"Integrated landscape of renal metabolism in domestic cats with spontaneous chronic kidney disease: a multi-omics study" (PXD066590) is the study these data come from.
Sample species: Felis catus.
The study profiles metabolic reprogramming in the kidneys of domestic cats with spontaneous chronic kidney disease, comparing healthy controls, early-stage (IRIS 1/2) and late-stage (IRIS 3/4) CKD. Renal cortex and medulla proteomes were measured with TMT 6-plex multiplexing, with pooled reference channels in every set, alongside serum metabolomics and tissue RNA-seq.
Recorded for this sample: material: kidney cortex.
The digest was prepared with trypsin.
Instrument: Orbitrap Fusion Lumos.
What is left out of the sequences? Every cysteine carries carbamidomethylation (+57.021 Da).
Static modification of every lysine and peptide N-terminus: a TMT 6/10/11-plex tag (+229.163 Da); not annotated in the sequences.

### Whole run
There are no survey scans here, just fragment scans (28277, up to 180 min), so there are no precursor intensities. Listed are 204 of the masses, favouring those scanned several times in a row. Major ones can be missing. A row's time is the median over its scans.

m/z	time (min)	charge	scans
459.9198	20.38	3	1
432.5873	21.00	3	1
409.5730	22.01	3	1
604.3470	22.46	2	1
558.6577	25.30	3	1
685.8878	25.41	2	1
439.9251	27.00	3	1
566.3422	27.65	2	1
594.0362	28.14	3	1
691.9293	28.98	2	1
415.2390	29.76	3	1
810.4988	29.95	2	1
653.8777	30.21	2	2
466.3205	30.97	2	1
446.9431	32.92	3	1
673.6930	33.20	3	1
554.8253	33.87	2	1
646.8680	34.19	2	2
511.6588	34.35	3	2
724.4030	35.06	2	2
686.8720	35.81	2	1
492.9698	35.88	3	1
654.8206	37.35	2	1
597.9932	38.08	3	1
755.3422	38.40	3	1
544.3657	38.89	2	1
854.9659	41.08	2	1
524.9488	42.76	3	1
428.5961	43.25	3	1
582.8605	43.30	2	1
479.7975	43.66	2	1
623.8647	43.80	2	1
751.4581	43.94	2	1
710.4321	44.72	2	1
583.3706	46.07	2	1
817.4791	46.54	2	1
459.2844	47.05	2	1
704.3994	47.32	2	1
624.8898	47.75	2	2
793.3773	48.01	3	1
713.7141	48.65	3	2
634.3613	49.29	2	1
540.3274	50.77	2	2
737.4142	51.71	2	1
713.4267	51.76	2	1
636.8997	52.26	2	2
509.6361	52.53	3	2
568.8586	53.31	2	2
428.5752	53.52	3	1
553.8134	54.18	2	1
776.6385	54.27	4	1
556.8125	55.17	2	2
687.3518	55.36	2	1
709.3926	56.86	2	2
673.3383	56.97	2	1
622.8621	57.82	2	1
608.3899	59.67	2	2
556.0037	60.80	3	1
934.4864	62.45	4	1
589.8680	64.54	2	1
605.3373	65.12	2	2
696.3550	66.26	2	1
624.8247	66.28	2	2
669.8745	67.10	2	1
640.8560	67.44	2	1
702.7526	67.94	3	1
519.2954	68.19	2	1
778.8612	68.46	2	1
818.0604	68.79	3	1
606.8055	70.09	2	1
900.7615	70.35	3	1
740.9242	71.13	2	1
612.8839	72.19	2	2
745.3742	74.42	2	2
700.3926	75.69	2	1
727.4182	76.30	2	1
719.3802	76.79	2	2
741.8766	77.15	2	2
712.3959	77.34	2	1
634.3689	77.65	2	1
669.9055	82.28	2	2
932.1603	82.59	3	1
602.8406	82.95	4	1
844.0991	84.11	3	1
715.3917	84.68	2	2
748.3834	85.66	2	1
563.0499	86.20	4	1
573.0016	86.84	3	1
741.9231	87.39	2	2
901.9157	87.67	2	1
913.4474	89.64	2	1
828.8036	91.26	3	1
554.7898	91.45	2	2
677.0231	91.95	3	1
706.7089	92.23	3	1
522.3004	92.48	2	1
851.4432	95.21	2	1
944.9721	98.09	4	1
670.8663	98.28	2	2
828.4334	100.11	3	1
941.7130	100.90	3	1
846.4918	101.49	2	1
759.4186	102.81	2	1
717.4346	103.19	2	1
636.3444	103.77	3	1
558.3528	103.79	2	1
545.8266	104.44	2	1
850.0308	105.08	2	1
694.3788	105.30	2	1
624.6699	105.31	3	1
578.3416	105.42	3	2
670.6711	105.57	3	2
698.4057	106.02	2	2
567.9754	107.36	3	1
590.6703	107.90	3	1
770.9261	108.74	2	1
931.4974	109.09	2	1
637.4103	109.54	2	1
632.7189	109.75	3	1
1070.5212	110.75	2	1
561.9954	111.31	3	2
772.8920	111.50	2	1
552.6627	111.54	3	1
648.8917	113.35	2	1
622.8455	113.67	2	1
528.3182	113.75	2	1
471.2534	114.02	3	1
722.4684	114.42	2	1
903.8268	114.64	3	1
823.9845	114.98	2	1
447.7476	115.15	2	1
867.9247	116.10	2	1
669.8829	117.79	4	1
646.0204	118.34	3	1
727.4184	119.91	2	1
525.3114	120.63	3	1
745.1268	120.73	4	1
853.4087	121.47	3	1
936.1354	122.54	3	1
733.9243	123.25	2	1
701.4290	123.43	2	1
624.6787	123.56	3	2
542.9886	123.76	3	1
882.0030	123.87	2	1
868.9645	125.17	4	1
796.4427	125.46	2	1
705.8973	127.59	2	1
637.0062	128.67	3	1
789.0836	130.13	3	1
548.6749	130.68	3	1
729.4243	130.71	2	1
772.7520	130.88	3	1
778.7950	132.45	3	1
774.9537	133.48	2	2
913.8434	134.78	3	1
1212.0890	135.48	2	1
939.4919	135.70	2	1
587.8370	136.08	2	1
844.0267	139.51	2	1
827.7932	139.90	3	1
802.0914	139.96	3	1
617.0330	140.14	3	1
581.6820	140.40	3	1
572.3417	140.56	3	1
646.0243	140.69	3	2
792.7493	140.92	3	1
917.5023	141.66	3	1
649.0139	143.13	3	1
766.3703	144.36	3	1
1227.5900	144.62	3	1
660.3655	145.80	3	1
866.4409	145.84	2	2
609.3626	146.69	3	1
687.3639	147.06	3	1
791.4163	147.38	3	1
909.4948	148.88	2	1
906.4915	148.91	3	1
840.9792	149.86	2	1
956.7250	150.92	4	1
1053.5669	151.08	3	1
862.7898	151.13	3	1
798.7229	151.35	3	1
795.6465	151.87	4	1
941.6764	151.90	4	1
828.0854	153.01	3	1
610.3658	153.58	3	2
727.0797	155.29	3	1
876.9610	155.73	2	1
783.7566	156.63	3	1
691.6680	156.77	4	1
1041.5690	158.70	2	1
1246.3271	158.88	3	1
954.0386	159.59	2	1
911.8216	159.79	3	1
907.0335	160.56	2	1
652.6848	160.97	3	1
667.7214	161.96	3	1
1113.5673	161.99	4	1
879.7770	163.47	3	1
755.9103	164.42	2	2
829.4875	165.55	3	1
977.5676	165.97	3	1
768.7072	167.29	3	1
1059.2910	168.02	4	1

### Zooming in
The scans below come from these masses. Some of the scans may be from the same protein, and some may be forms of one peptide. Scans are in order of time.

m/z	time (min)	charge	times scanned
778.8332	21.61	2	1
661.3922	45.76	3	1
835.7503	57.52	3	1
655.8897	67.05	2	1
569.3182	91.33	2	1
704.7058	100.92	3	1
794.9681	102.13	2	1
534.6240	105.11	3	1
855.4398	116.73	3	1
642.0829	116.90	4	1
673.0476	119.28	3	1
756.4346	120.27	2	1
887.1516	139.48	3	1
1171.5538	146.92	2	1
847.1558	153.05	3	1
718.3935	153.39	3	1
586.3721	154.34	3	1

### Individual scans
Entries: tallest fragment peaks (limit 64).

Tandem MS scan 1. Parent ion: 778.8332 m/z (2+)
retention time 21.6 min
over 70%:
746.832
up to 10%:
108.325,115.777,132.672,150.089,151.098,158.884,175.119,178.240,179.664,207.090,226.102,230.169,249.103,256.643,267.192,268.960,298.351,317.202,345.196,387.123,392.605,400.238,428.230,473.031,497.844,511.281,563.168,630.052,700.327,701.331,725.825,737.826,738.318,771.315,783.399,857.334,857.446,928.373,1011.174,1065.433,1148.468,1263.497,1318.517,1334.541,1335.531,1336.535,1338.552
Match: DM[Oxidation]HAFQCSCR
Probability: 90%
Also possible: n/a
Protein: Phenazine biosynthesis like protein domain containing (PBLD, A0ABI7ZBV2)
Fragment ions: 175.119 -> y1; 230.169 -> cleaved tag; 317.202 -> a1; 345.196 -> b1; 428.230 -> b2-CH4SO; 700.327 -> b4; 746.832 -> parent-CH4SO²⁺; 783.399 -> b5-CH4SO; 857.334 -> y6; 928.373 -> y7; 1065.433 -> y8; 1148.468 -> y9-CH4SO

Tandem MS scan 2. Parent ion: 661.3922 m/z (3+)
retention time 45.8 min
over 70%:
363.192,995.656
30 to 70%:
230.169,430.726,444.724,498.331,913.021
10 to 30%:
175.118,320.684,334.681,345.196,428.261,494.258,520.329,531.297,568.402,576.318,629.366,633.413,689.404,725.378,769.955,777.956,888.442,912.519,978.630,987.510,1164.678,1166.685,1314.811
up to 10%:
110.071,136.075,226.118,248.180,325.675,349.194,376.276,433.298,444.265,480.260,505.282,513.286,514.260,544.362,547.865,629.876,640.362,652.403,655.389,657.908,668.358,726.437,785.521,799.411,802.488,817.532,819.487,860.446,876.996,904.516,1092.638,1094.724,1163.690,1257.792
Match: DVSHGYVPIKPGVR
Probability: 99%
Also possible: n/a
Protein: AB hydrolase-1 domain-containing protein (EPHX2, A0ABI7ZL20)
Fragment ions: 110.071 -> H immonium; 136.075 -> Y immonium; 175.118 -> y1; 230.169 -> cleaved tag; 325.675 -> b4-H2O²⁺; 334.681 -> b4²⁺; 345.196 -> b1; 363.192 -> b5²⁺; 428.261 -> y4; 444.265 -> b2; 444.724 -> b6²⁺; 494.258 -> b7²⁺; 498.331 -> y7²⁺; 513.286 -> b3-H2O; 531.297 -> b3; 547.865 -> y8²⁺; 568.402 -> int PIK; 640.362 -> a4; 655.389 -> parent-H2O³⁺; 657.908 -> y10²⁺; 668.358 -> b4; 725.378 -> b5; 726.437 -> y11²⁺; 769.955 -> y12²⁺; 777.956 -> b10²⁺; 785.521 -> y5; 819.487 -> y13²⁺; 860.446 -> a6; 888.442 -> b6; 978.630 -> y7-NH3; 987.510 -> b7; 995.656 -> y7; 1094.724 -> y8; 1257.792 -> y9; 1314.811 -> y10

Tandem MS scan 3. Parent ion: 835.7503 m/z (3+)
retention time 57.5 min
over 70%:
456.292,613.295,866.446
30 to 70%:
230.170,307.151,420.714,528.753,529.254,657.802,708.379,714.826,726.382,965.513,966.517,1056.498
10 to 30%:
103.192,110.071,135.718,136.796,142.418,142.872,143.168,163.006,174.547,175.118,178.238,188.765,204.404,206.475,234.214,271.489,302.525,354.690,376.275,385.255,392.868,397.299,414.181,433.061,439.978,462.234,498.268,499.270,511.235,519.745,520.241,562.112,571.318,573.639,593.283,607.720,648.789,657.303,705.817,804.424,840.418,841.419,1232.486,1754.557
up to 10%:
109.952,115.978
Match: MHDLNTDQENLVGTHDAPIR
Probability: 99%
Also possible: n/a
Protein: BUB3 mitotic checkpoint protein (BUB3, A0ABI7X8U4)
Fragment ions: 110.071 -> H immonium; 175.118 -> y1; 230.170 -> cleaved tag; 307.151 -> b3²⁺; 354.690 -> y6²⁺; 385.255 -> y3; 420.714 -> b5²⁺; 456.292 -> y4; 462.234 -> b6-H2O²⁺; 498.268 -> b2; 519.745 -> b7-H2O²⁺; 520.241 -> b7-NH3²⁺; 528.753 -> b7²⁺; 529.254 -> b7²⁺+i; 571.318 -> y5; 613.295 -> b3; 648.789 -> b9-NH3²⁺; 657.303 -> b9²⁺; 705.817 -> b10-NH3²⁺; 708.379 -> y6; 726.382 -> b4; 840.418 -> b5; 866.446 -> y8; 965.513 -> y9; 966.517 -> y9+i; 1056.498 -> b7

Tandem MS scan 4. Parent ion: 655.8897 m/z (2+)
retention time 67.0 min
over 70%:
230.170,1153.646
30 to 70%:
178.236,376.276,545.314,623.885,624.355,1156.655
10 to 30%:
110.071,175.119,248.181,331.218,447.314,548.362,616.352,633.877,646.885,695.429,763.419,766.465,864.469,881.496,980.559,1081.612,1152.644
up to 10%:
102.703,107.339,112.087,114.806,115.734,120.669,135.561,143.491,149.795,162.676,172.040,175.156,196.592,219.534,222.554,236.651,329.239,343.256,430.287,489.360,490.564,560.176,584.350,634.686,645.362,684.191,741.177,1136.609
Match: TVDAFTAK
Probability: 99%
Also possible: n/a
Protein: Phenazine biosynthesis like protein domain containing (PBLD, A0ABI7ZBV2)
Fragment ions: 230.170 -> cleaved tag; 331.218 -> b1; 376.276 -> y1; 430.287 -> b2; 447.314 -> y2; 545.314 -> b3; 548.362 -> y3; 616.352 -> b4; 646.885 -> parent-H2O²⁺; 695.429 -> y4; 763.419 -> b5; 766.465 -> y5; 864.469 -> b6; 881.496 -> y6; 980.559 -> y7

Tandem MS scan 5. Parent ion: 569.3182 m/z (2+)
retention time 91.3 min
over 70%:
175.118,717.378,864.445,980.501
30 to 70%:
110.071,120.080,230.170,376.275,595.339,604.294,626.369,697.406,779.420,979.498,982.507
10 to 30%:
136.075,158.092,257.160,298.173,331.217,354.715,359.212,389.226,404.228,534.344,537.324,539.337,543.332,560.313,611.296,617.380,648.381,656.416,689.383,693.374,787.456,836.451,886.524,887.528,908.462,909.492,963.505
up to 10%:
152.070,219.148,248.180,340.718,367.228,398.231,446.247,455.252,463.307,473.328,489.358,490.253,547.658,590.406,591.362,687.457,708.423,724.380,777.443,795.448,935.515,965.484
Match: EMGGLFVR
Probability: 99%
Also possible: n/a
Protein: AB hydrolase-1 domain-containing protein (EPHX2, A0ABI7ZL20)
Fragment ions: 120.080 -> F immonium; 158.092 -> y1-NH3; 175.118 -> y1; 230.170 -> cleaved tag; 257.160 -> y2-NH3; 331.217 -> a1; 359.212 -> b1; 404.228 -> y3-NH3; 490.253 -> b2; 534.344 -> y4; 560.313 -> parent-H2O²⁺; 591.362 -> y5; 604.294 -> b4; 648.381 -> y6; 689.383 -> a5; 717.378 -> b5; 779.420 -> y7; 836.451 -> a6; 864.445 -> b6; 935.515 -> a7; 963.505 -> b7

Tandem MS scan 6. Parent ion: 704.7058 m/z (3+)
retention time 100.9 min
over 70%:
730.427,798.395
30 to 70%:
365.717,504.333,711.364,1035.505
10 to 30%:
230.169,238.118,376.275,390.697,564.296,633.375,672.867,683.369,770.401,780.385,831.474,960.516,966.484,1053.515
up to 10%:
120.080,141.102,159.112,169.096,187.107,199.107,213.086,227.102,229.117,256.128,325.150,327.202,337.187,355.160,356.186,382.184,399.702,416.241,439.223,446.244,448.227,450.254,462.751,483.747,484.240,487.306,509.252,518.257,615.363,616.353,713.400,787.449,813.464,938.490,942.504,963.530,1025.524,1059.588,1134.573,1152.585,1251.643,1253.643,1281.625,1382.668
Match: GYNFSPASVETPEQK
Probability: 99%
Also possible: n/a
Protein: Glutathione hydrolase (GGT1, A0ABI7Z0N0)
Fragment ions: 120.080 -> F immonium; 141.102 -> int PA-CO; 159.112 -> int SV-CO; 169.096 -> int PA; 187.107 -> int SV; 199.107 -> int TP; 227.102 -> int PE; 229.117 -> int VE; 230.169 -> cleaved tag; 238.118 -> int SPA-H2O; 256.128 -> int SPA; 355.160 -> int PEQ; 365.717 -> y4²⁺; 376.275 -> y1; 416.241 -> y5²⁺; 450.254 -> b2; 484.240 -> int PASVE; 487.306 -> y2-NH3; 504.333 -> y2; 564.296 -> b3; 615.363 -> y3-H2O; 616.353 -> y3-NH3; 633.375 -> y3; 683.369 -> a4; 711.364 -> b4; 713.400 -> y4-NH3; 730.427 -> y4; 770.401 -> a5; 780.385 -> b5-H2O; 798.395 -> b5; 813.464 -> y5-H2O; 831.474 -> y5; 938.490 -> a7; 942.504 -> y6-H2O; 960.516 -> y6; 966.484 -> b7; 1025.524 -> a8; 1035.505 -> b8-H2O; 1053.515 -> b8; 1059.588 -> y7; 1134.573 -> b9-H2O; 1152.585 -> b9; 1281.625 -> b10; 1382.668 -> b11

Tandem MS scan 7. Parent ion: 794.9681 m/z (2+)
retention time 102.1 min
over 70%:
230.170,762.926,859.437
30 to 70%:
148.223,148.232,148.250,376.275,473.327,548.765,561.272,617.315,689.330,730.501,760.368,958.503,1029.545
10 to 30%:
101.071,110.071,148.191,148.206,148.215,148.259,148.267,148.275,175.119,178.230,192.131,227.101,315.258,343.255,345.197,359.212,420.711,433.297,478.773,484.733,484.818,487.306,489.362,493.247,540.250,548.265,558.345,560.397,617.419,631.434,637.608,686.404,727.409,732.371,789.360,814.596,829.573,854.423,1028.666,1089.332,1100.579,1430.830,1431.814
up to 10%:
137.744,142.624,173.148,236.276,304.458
Match: DTDQAVVAALK
Probability: 99%
Also possible: n/a
Protein: Glutathione hydrolase (GGT1, A0ABI7Z0N0)
Fragment ions: 101.071 -> Q immonium; 230.170 -> cleaved tag; 345.197 -> b1; 376.275 -> y1; 489.362 -> y2; 560.397 -> y3; 561.272 -> b3; 631.434 -> y4; 689.330 -> b4; 730.501 -> y5; 732.371 -> a5; 760.368 -> b5; 829.573 -> y6; 859.437 -> b6; 958.503 -> b7; 1028.666 -> y8; 1029.545 -> b8; 1100.579 -> b9

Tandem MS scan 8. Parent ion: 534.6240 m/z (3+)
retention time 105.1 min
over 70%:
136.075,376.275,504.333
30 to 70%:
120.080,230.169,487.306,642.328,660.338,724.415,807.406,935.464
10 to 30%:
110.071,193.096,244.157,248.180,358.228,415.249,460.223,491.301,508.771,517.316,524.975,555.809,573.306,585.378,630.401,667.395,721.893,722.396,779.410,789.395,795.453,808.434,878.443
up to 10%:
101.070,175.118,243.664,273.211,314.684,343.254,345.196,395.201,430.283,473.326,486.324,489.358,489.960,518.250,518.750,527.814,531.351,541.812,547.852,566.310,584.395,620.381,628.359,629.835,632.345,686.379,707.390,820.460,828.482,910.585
Match: DDLSFAGYQK
Probability: 99%
Also possible: n/a
Protein: Toll-like receptor 9 (TWF2, A0ABI8A3K9)
Fragment ions: 101.070 -> Q immonium; 120.080 -> F immonium; 136.075 -> Y immonium; 230.169 -> cleaved tag; 244.157 -> y2-NH3²⁺; 345.196 -> b1; 376.275 -> y1; 460.223 -> b2; 486.324 -> y2-H2O; 487.306 -> y2-NH3; 504.333 -> y2; 573.306 -> b3; 632.345 -> a4; 642.328 -> b4-H2O; 660.338 -> b4; 667.395 -> y3; 707.390 -> y4-NH3; 724.415 -> y4; 779.410 -> a5; 789.395 -> b5-H2O; 795.453 -> y5; 807.406 -> b5; 878.443 -> b6; 935.464 -> b7

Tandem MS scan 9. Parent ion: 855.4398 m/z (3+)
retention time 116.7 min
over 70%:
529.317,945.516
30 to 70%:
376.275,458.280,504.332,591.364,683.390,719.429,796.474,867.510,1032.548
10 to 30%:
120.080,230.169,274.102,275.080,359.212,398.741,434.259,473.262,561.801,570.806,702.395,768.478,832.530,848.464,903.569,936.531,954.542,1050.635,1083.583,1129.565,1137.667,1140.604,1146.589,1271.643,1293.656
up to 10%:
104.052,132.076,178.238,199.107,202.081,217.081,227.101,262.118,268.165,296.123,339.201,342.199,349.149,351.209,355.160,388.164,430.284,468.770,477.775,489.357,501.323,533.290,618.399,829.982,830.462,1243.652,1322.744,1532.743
Match: EVAPGLASEGMFNSPEQSQK
Probability: 99%
Also possible: n/a
Protein: Glutathione hydrolase (GGT1, A0ABI7Z0N0)
Fragment ions: 104.052 -> M immonium; 120.080 -> F immonium; 199.107 -> int PE-CO; 202.081 -> int NS; 217.081 -> int SE; 227.101 -> int PE; 230.169 -> cleaved tag; 262.118 -> int FN; 268.165 -> int VAP; 274.102 -> int SEG; 339.201 -> int APGL; 349.149 -> int FNS; 351.209 -> y4-H2O²⁺; 355.160 -> int PEQ; 359.212 -> b1; 376.275 -> y1; 430.284 -> a2; 458.280 -> b2; 473.262 -> y6²⁺; 501.323 -> a3; 504.332 -> y2; 529.317 -> b3; 591.364 -> y3; 683.390 -> b5; 702.395 -> y4-NH3; 719.429 -> y4; 768.478 -> a6; 796.474 -> b6; 830.462 -> y5-H2O; 848.464 -> y5; 867.510 -> b7; 936.531 -> b8-H2O; 945.516 -> y6; 954.542 -> b8; 1032.548 -> y7; 1083.583 -> b9; 1129.565 -> y8-NH3; 1140.604 -> b10; 1146.589 -> y8; 1243.652 -> a11; 1271.643 -> b11; 1293.656 -> y9; 1532.743 -> b13

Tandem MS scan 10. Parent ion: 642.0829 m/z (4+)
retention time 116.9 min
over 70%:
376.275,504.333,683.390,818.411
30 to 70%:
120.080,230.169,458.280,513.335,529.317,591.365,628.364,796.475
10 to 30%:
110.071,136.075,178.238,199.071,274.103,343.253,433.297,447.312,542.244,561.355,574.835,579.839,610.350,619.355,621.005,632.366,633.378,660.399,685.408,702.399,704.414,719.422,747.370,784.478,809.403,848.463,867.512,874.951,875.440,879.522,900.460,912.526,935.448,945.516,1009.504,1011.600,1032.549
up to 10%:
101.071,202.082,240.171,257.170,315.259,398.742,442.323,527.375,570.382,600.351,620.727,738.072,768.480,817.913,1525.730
Match: EVAPGLASEGMFNSPEQSQK via the M+1 peak
Probability: 99%
Also possible: n/a
Protein: Glutathione hydrolase (GGT1, A0ABI7Z0N0)
Fragment ions: 101.071 -> Q immonium; 120.080 -> F immonium; 202.082 -> int NS; 230.169 -> cleaved tag; 274.103 -> int SEG; 376.275 -> y1; 458.280 -> b2; 504.333 -> y2; 529.317 -> b3; 591.365 -> y3; 683.390 -> b5; 702.399 -> y4-NH3; 719.422 -> y4; 768.480 -> a6; 796.475 -> b6; 848.463 -> y5; 867.512 -> b7; 945.516 -> y6; 1032.549 -> y7

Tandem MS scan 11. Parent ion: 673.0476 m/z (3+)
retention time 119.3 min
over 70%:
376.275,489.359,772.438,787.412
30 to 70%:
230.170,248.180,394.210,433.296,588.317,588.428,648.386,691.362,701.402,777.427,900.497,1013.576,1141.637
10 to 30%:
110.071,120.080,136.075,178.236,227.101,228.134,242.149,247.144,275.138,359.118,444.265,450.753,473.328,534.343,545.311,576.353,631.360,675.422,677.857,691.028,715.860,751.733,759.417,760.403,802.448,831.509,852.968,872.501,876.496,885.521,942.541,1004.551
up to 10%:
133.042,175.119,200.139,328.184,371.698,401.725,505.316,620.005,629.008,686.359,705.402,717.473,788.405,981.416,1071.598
Match: VN[Deamidated]TQNLLQVENTGK
Probability: 98%
Also possible: n/a
Protein: Phenazine biosynthesis like protein domain containing (PBLD, A0ABI7ZBV2)
Fragment ions: 230.170 -> cleaved tag; 376.275 -> y1; 433.296 -> y2; 444.265 -> b2; 534.343 -> y3; 545.311 -> b3; 631.360 -> y4-NH3; 648.386 -> y4; 759.417 -> y5-H2O; 760.403 -> y5-NH3; 777.427 -> y5; 787.412 -> b5; 872.501 -> a6; 876.496 -> y6; 900.497 -> b6; 1004.551 -> y7; 1013.576 -> b7; 1141.637 -> b8

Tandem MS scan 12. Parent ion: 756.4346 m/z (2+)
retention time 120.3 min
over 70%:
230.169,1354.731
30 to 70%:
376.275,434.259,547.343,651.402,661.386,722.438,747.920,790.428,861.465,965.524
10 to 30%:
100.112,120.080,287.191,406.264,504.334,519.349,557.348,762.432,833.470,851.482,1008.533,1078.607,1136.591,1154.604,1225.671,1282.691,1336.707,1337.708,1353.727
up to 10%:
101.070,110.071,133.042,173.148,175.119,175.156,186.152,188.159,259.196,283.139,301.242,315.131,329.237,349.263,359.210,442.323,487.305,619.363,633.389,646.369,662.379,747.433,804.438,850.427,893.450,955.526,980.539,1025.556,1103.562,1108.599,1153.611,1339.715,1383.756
Match: GFLNEAFQK
Probability: 99%
Also possible: n/a
Protein: AB hydrolase-1 domain-containing protein (EPHX2, A0ABI7ZL20)
Fragment ions: 101.070 -> Q immonium; 120.080 -> F immonium; 230.169 -> cleaved tag; 259.196 -> a1; 287.191 -> b1; 315.131 -> int NEA; 376.275 -> y1; 406.264 -> a2; 434.259 -> b2; 487.305 -> y2-NH3; 504.334 -> y2; 519.349 -> a3; 547.343 -> b3; 633.389 -> y3-H2O; 651.402 -> y3; 661.386 -> b4; 722.438 -> y4; 747.433 -> parent-H2O²⁺; 747.920 -> parent-NH3²⁺; 762.432 -> a5; 790.428 -> b5; 833.470 -> y5-H2O; 851.482 -> y5; 861.465 -> b6; 965.524 -> y6; 980.539 -> a7; 1008.533 -> b7; 1078.607 -> y7; 1108.599 -> a8; 1136.591 -> b8; 1225.671 -> y8

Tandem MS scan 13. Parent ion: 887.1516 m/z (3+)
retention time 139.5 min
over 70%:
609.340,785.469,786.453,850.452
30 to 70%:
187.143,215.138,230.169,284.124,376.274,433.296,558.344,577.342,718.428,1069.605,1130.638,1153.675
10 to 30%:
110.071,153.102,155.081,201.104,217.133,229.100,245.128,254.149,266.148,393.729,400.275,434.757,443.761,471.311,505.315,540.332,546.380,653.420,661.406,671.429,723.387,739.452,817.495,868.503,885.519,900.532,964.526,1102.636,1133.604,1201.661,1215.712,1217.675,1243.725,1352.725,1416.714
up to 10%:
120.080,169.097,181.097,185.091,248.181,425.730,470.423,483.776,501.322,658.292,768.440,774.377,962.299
Match: AVASLNTPFIPADPSVPTM[Oxidation]EK
Probability: 99%
Also possible: n/a
Protein: AB hydrolase-1 domain-containing protein (EPHX2, A0ABI7ZL20)
Fragment ions: 120.080 -> F immonium; 230.169 -> cleaved tag; 284.124 -> int PAD; 376.274 -> y1; 393.729 -> y5-CH4SO²⁺; 400.275 -> b2; 425.730 -> y5²⁺; 471.311 -> b3; 505.315 -> y2; 540.332 -> b4-H2O; 558.344 -> b4; 653.420 -> b5-H2O; 671.429 -> b5; 768.440 -> b6-NH3; 785.469 -> b6; 786.453 -> y5-CH4SO; 850.452 -> y5; 868.503 -> b7-H2O; 885.519 -> y6-CH4SO; 1069.605 -> y8-CH4SO; 1102.636 -> a9; 1130.638 -> b9; 1133.604 -> y8; 1243.725 -> b10; 1352.725 -> y11-CH4SO; 1416.714 -> y11

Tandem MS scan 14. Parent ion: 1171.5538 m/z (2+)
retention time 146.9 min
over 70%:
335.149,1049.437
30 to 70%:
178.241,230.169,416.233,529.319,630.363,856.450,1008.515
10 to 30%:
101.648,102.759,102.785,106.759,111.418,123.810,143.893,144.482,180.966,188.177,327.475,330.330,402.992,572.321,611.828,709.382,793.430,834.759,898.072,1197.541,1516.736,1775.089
Match: GEITYSQWVPLMEEDCR
Probability: 90%
Also possible: n/a
Protein: AB hydrolase-1 domain-containing protein (EPHX2, A0ABI7ZL20)
Fragment ions: 230.169 -> cleaved tag; 335.149 -> y2; 416.233 -> b2; 529.319 -> b3; 630.363 -> b4; 793.430 -> b5; 1008.515 -> b7; 1049.437 -> y8

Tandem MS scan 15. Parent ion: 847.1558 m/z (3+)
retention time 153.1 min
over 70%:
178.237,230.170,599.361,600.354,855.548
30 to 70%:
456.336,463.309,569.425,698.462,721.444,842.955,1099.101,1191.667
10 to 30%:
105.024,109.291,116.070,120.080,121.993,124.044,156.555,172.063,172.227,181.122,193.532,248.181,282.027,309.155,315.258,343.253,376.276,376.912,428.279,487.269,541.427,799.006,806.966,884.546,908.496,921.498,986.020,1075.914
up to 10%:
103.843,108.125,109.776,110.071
Match: ILIEWLETDARDPPVVSK
Probability: 99%
Also possible: n/a
Protein: AB hydrolase-1 domain-containing protein (EPHX2, A0ABI7ZL20)
Fragment ions: 230.170 -> cleaved tag; 315.258 -> a1; 343.253 -> b1; 376.276 -> y1; 428.279 -> y6²⁺; 456.336 -> b2; 463.309 -> y2; 541.427 -> a3; 569.425 -> b3; 599.361 -> y9²⁺; 698.462 -> b4; 842.955 -> b12²⁺; 855.548 -> y6; 884.546 -> b5; 921.498 -> y14²⁺; 986.020 -> y15²⁺; 1099.101 -> y17²⁺

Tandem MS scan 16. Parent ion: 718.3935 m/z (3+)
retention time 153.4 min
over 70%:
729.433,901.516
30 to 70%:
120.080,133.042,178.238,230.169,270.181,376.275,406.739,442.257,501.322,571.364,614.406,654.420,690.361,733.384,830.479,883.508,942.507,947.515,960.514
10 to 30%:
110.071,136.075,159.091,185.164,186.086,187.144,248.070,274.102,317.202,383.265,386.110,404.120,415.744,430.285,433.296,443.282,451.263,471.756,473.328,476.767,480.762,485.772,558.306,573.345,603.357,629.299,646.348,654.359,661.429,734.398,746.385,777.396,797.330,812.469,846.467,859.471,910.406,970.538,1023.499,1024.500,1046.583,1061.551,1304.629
Match: NVN[Deamidated]STLTFVTLSGELTAR
Probability: 90%
Also possible: N[Deamidated]VNSTLTFVTLSGELTAR (5%)
These differ only in where the modification sits.
Protein: Phenazine biosynthesis like protein domain containing (PBLD, A0ABI7ZBV2)
Fragment ions, taking the likeliest candidate: 120.080 -> F immonium; 230.169 -> cleaved tag; 443.282 -> b2; 558.306 -> b3; 646.348 -> y6; 733.384 -> y7; 746.385 -> b5; 846.467 -> y8; 859.471 -> b6; 942.507 -> b7-H2O; 947.515 -> y9; 960.514 -> b7; 1046.583 -> y10

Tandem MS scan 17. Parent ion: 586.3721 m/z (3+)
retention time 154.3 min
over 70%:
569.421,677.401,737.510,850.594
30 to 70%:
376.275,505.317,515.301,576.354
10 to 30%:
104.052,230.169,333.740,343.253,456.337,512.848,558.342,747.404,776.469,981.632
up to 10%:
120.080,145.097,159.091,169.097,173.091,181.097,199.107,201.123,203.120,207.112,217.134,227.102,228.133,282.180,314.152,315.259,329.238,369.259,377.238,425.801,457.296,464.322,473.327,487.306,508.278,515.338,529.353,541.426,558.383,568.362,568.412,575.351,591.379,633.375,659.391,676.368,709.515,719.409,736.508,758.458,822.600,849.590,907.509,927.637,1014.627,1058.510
Match: ILIPALMVTAEK
Probability: 99%
Also possible: n/a
Protein: AB hydrolase-1 domain-containing protein (EPHX2, A0ABI7ZL20)
Fragment ions: 104.052 -> M immonium; 145.097 -> int TA-CO; 169.097 -> int PA; 173.091 -> int TA; 201.123 -> int VT; 230.169 -> cleaved tag; 282.180 -> int IPA; 315.259 -> a1; 343.253 -> b1; 376.275 -> y1; 456.337 -> b2; 487.306 -> y2-H2O; 505.317 -> y2; 541.426 -> a3; 558.342 -> y3-H2O; 569.421 -> b3; 576.354 -> y3; 659.391 -> y4-H2O; 677.401 -> y4; 709.515 -> a5; 737.510 -> b5; 758.458 -> y5-H2O; 776.469 -> y5; 822.600 -> a6; 850.594 -> b6; 907.509 -> y6; 981.632 -> b7

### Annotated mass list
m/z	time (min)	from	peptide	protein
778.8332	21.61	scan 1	DM[Oxidation]HAFQCSCR	PBLD
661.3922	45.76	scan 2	DVSHGYVPIKPGVR	EPHX2
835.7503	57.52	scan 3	MHDLNTDQENLVGTHDAPIR	BUB3
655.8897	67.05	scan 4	TVDAFTAK	PBLD
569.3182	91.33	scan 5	EMGGLFVR	EPHX2
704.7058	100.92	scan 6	GYNFSPASVETPEQK	GGT1
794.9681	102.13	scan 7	DTDQAVVAALK	GGT1
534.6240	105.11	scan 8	DDLSFAGYQK	TWF2
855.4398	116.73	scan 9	EVAPGLASEGMFNSPEQSQK	GGT1
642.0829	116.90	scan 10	EVAPGLASEGMFNSPEQSQK via the M+1 peak	GGT1
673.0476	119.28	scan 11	VN[Deamidated]TQNLLQVENTGK	PBLD
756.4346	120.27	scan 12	GFLNEAFQK	EPHX2
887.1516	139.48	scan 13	AVASLNTPFIPADPSVPTM[Oxidation]EK	EPHX2
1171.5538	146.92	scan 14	GEITYSQWVPLMEEDCR	EPHX2
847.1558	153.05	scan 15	ILIEWLETDARDPPVVSK	EPHX2
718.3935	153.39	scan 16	NVN[Deamidated]STLTFVTLSGELTAR (site uncertain)	PBLD
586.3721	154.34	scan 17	ILIPALMVTAEK	EPHX2

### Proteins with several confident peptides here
- Scans 1, 4, 11 and 16: 4 peptides of Phenazine biosynthesis like protein domain containing (PBLD, A0ABI7ZBV2). These scans cover residues 7-14, 96-113, 179-192 and 249-258 of its 288 residues.
- Scans 2, 5, 12, 13, 14, 15 and 17: 7 peptides of AB hydrolase-1 domain-containing protein (EPHX2, A0ABI7ZL20). These scans cover residues 35-43, 56-72, 235-248, 353-373, 423-430, 483-494 and 536-553 of its 554 residues.
- Scans 6, 7, 9 and 10: 3 peptides of Glutathione hydrolase (GGT1, A0ABI7Z0N0). These scans cover residues 107-126, 294-308 and 517-527 of its 568 residues.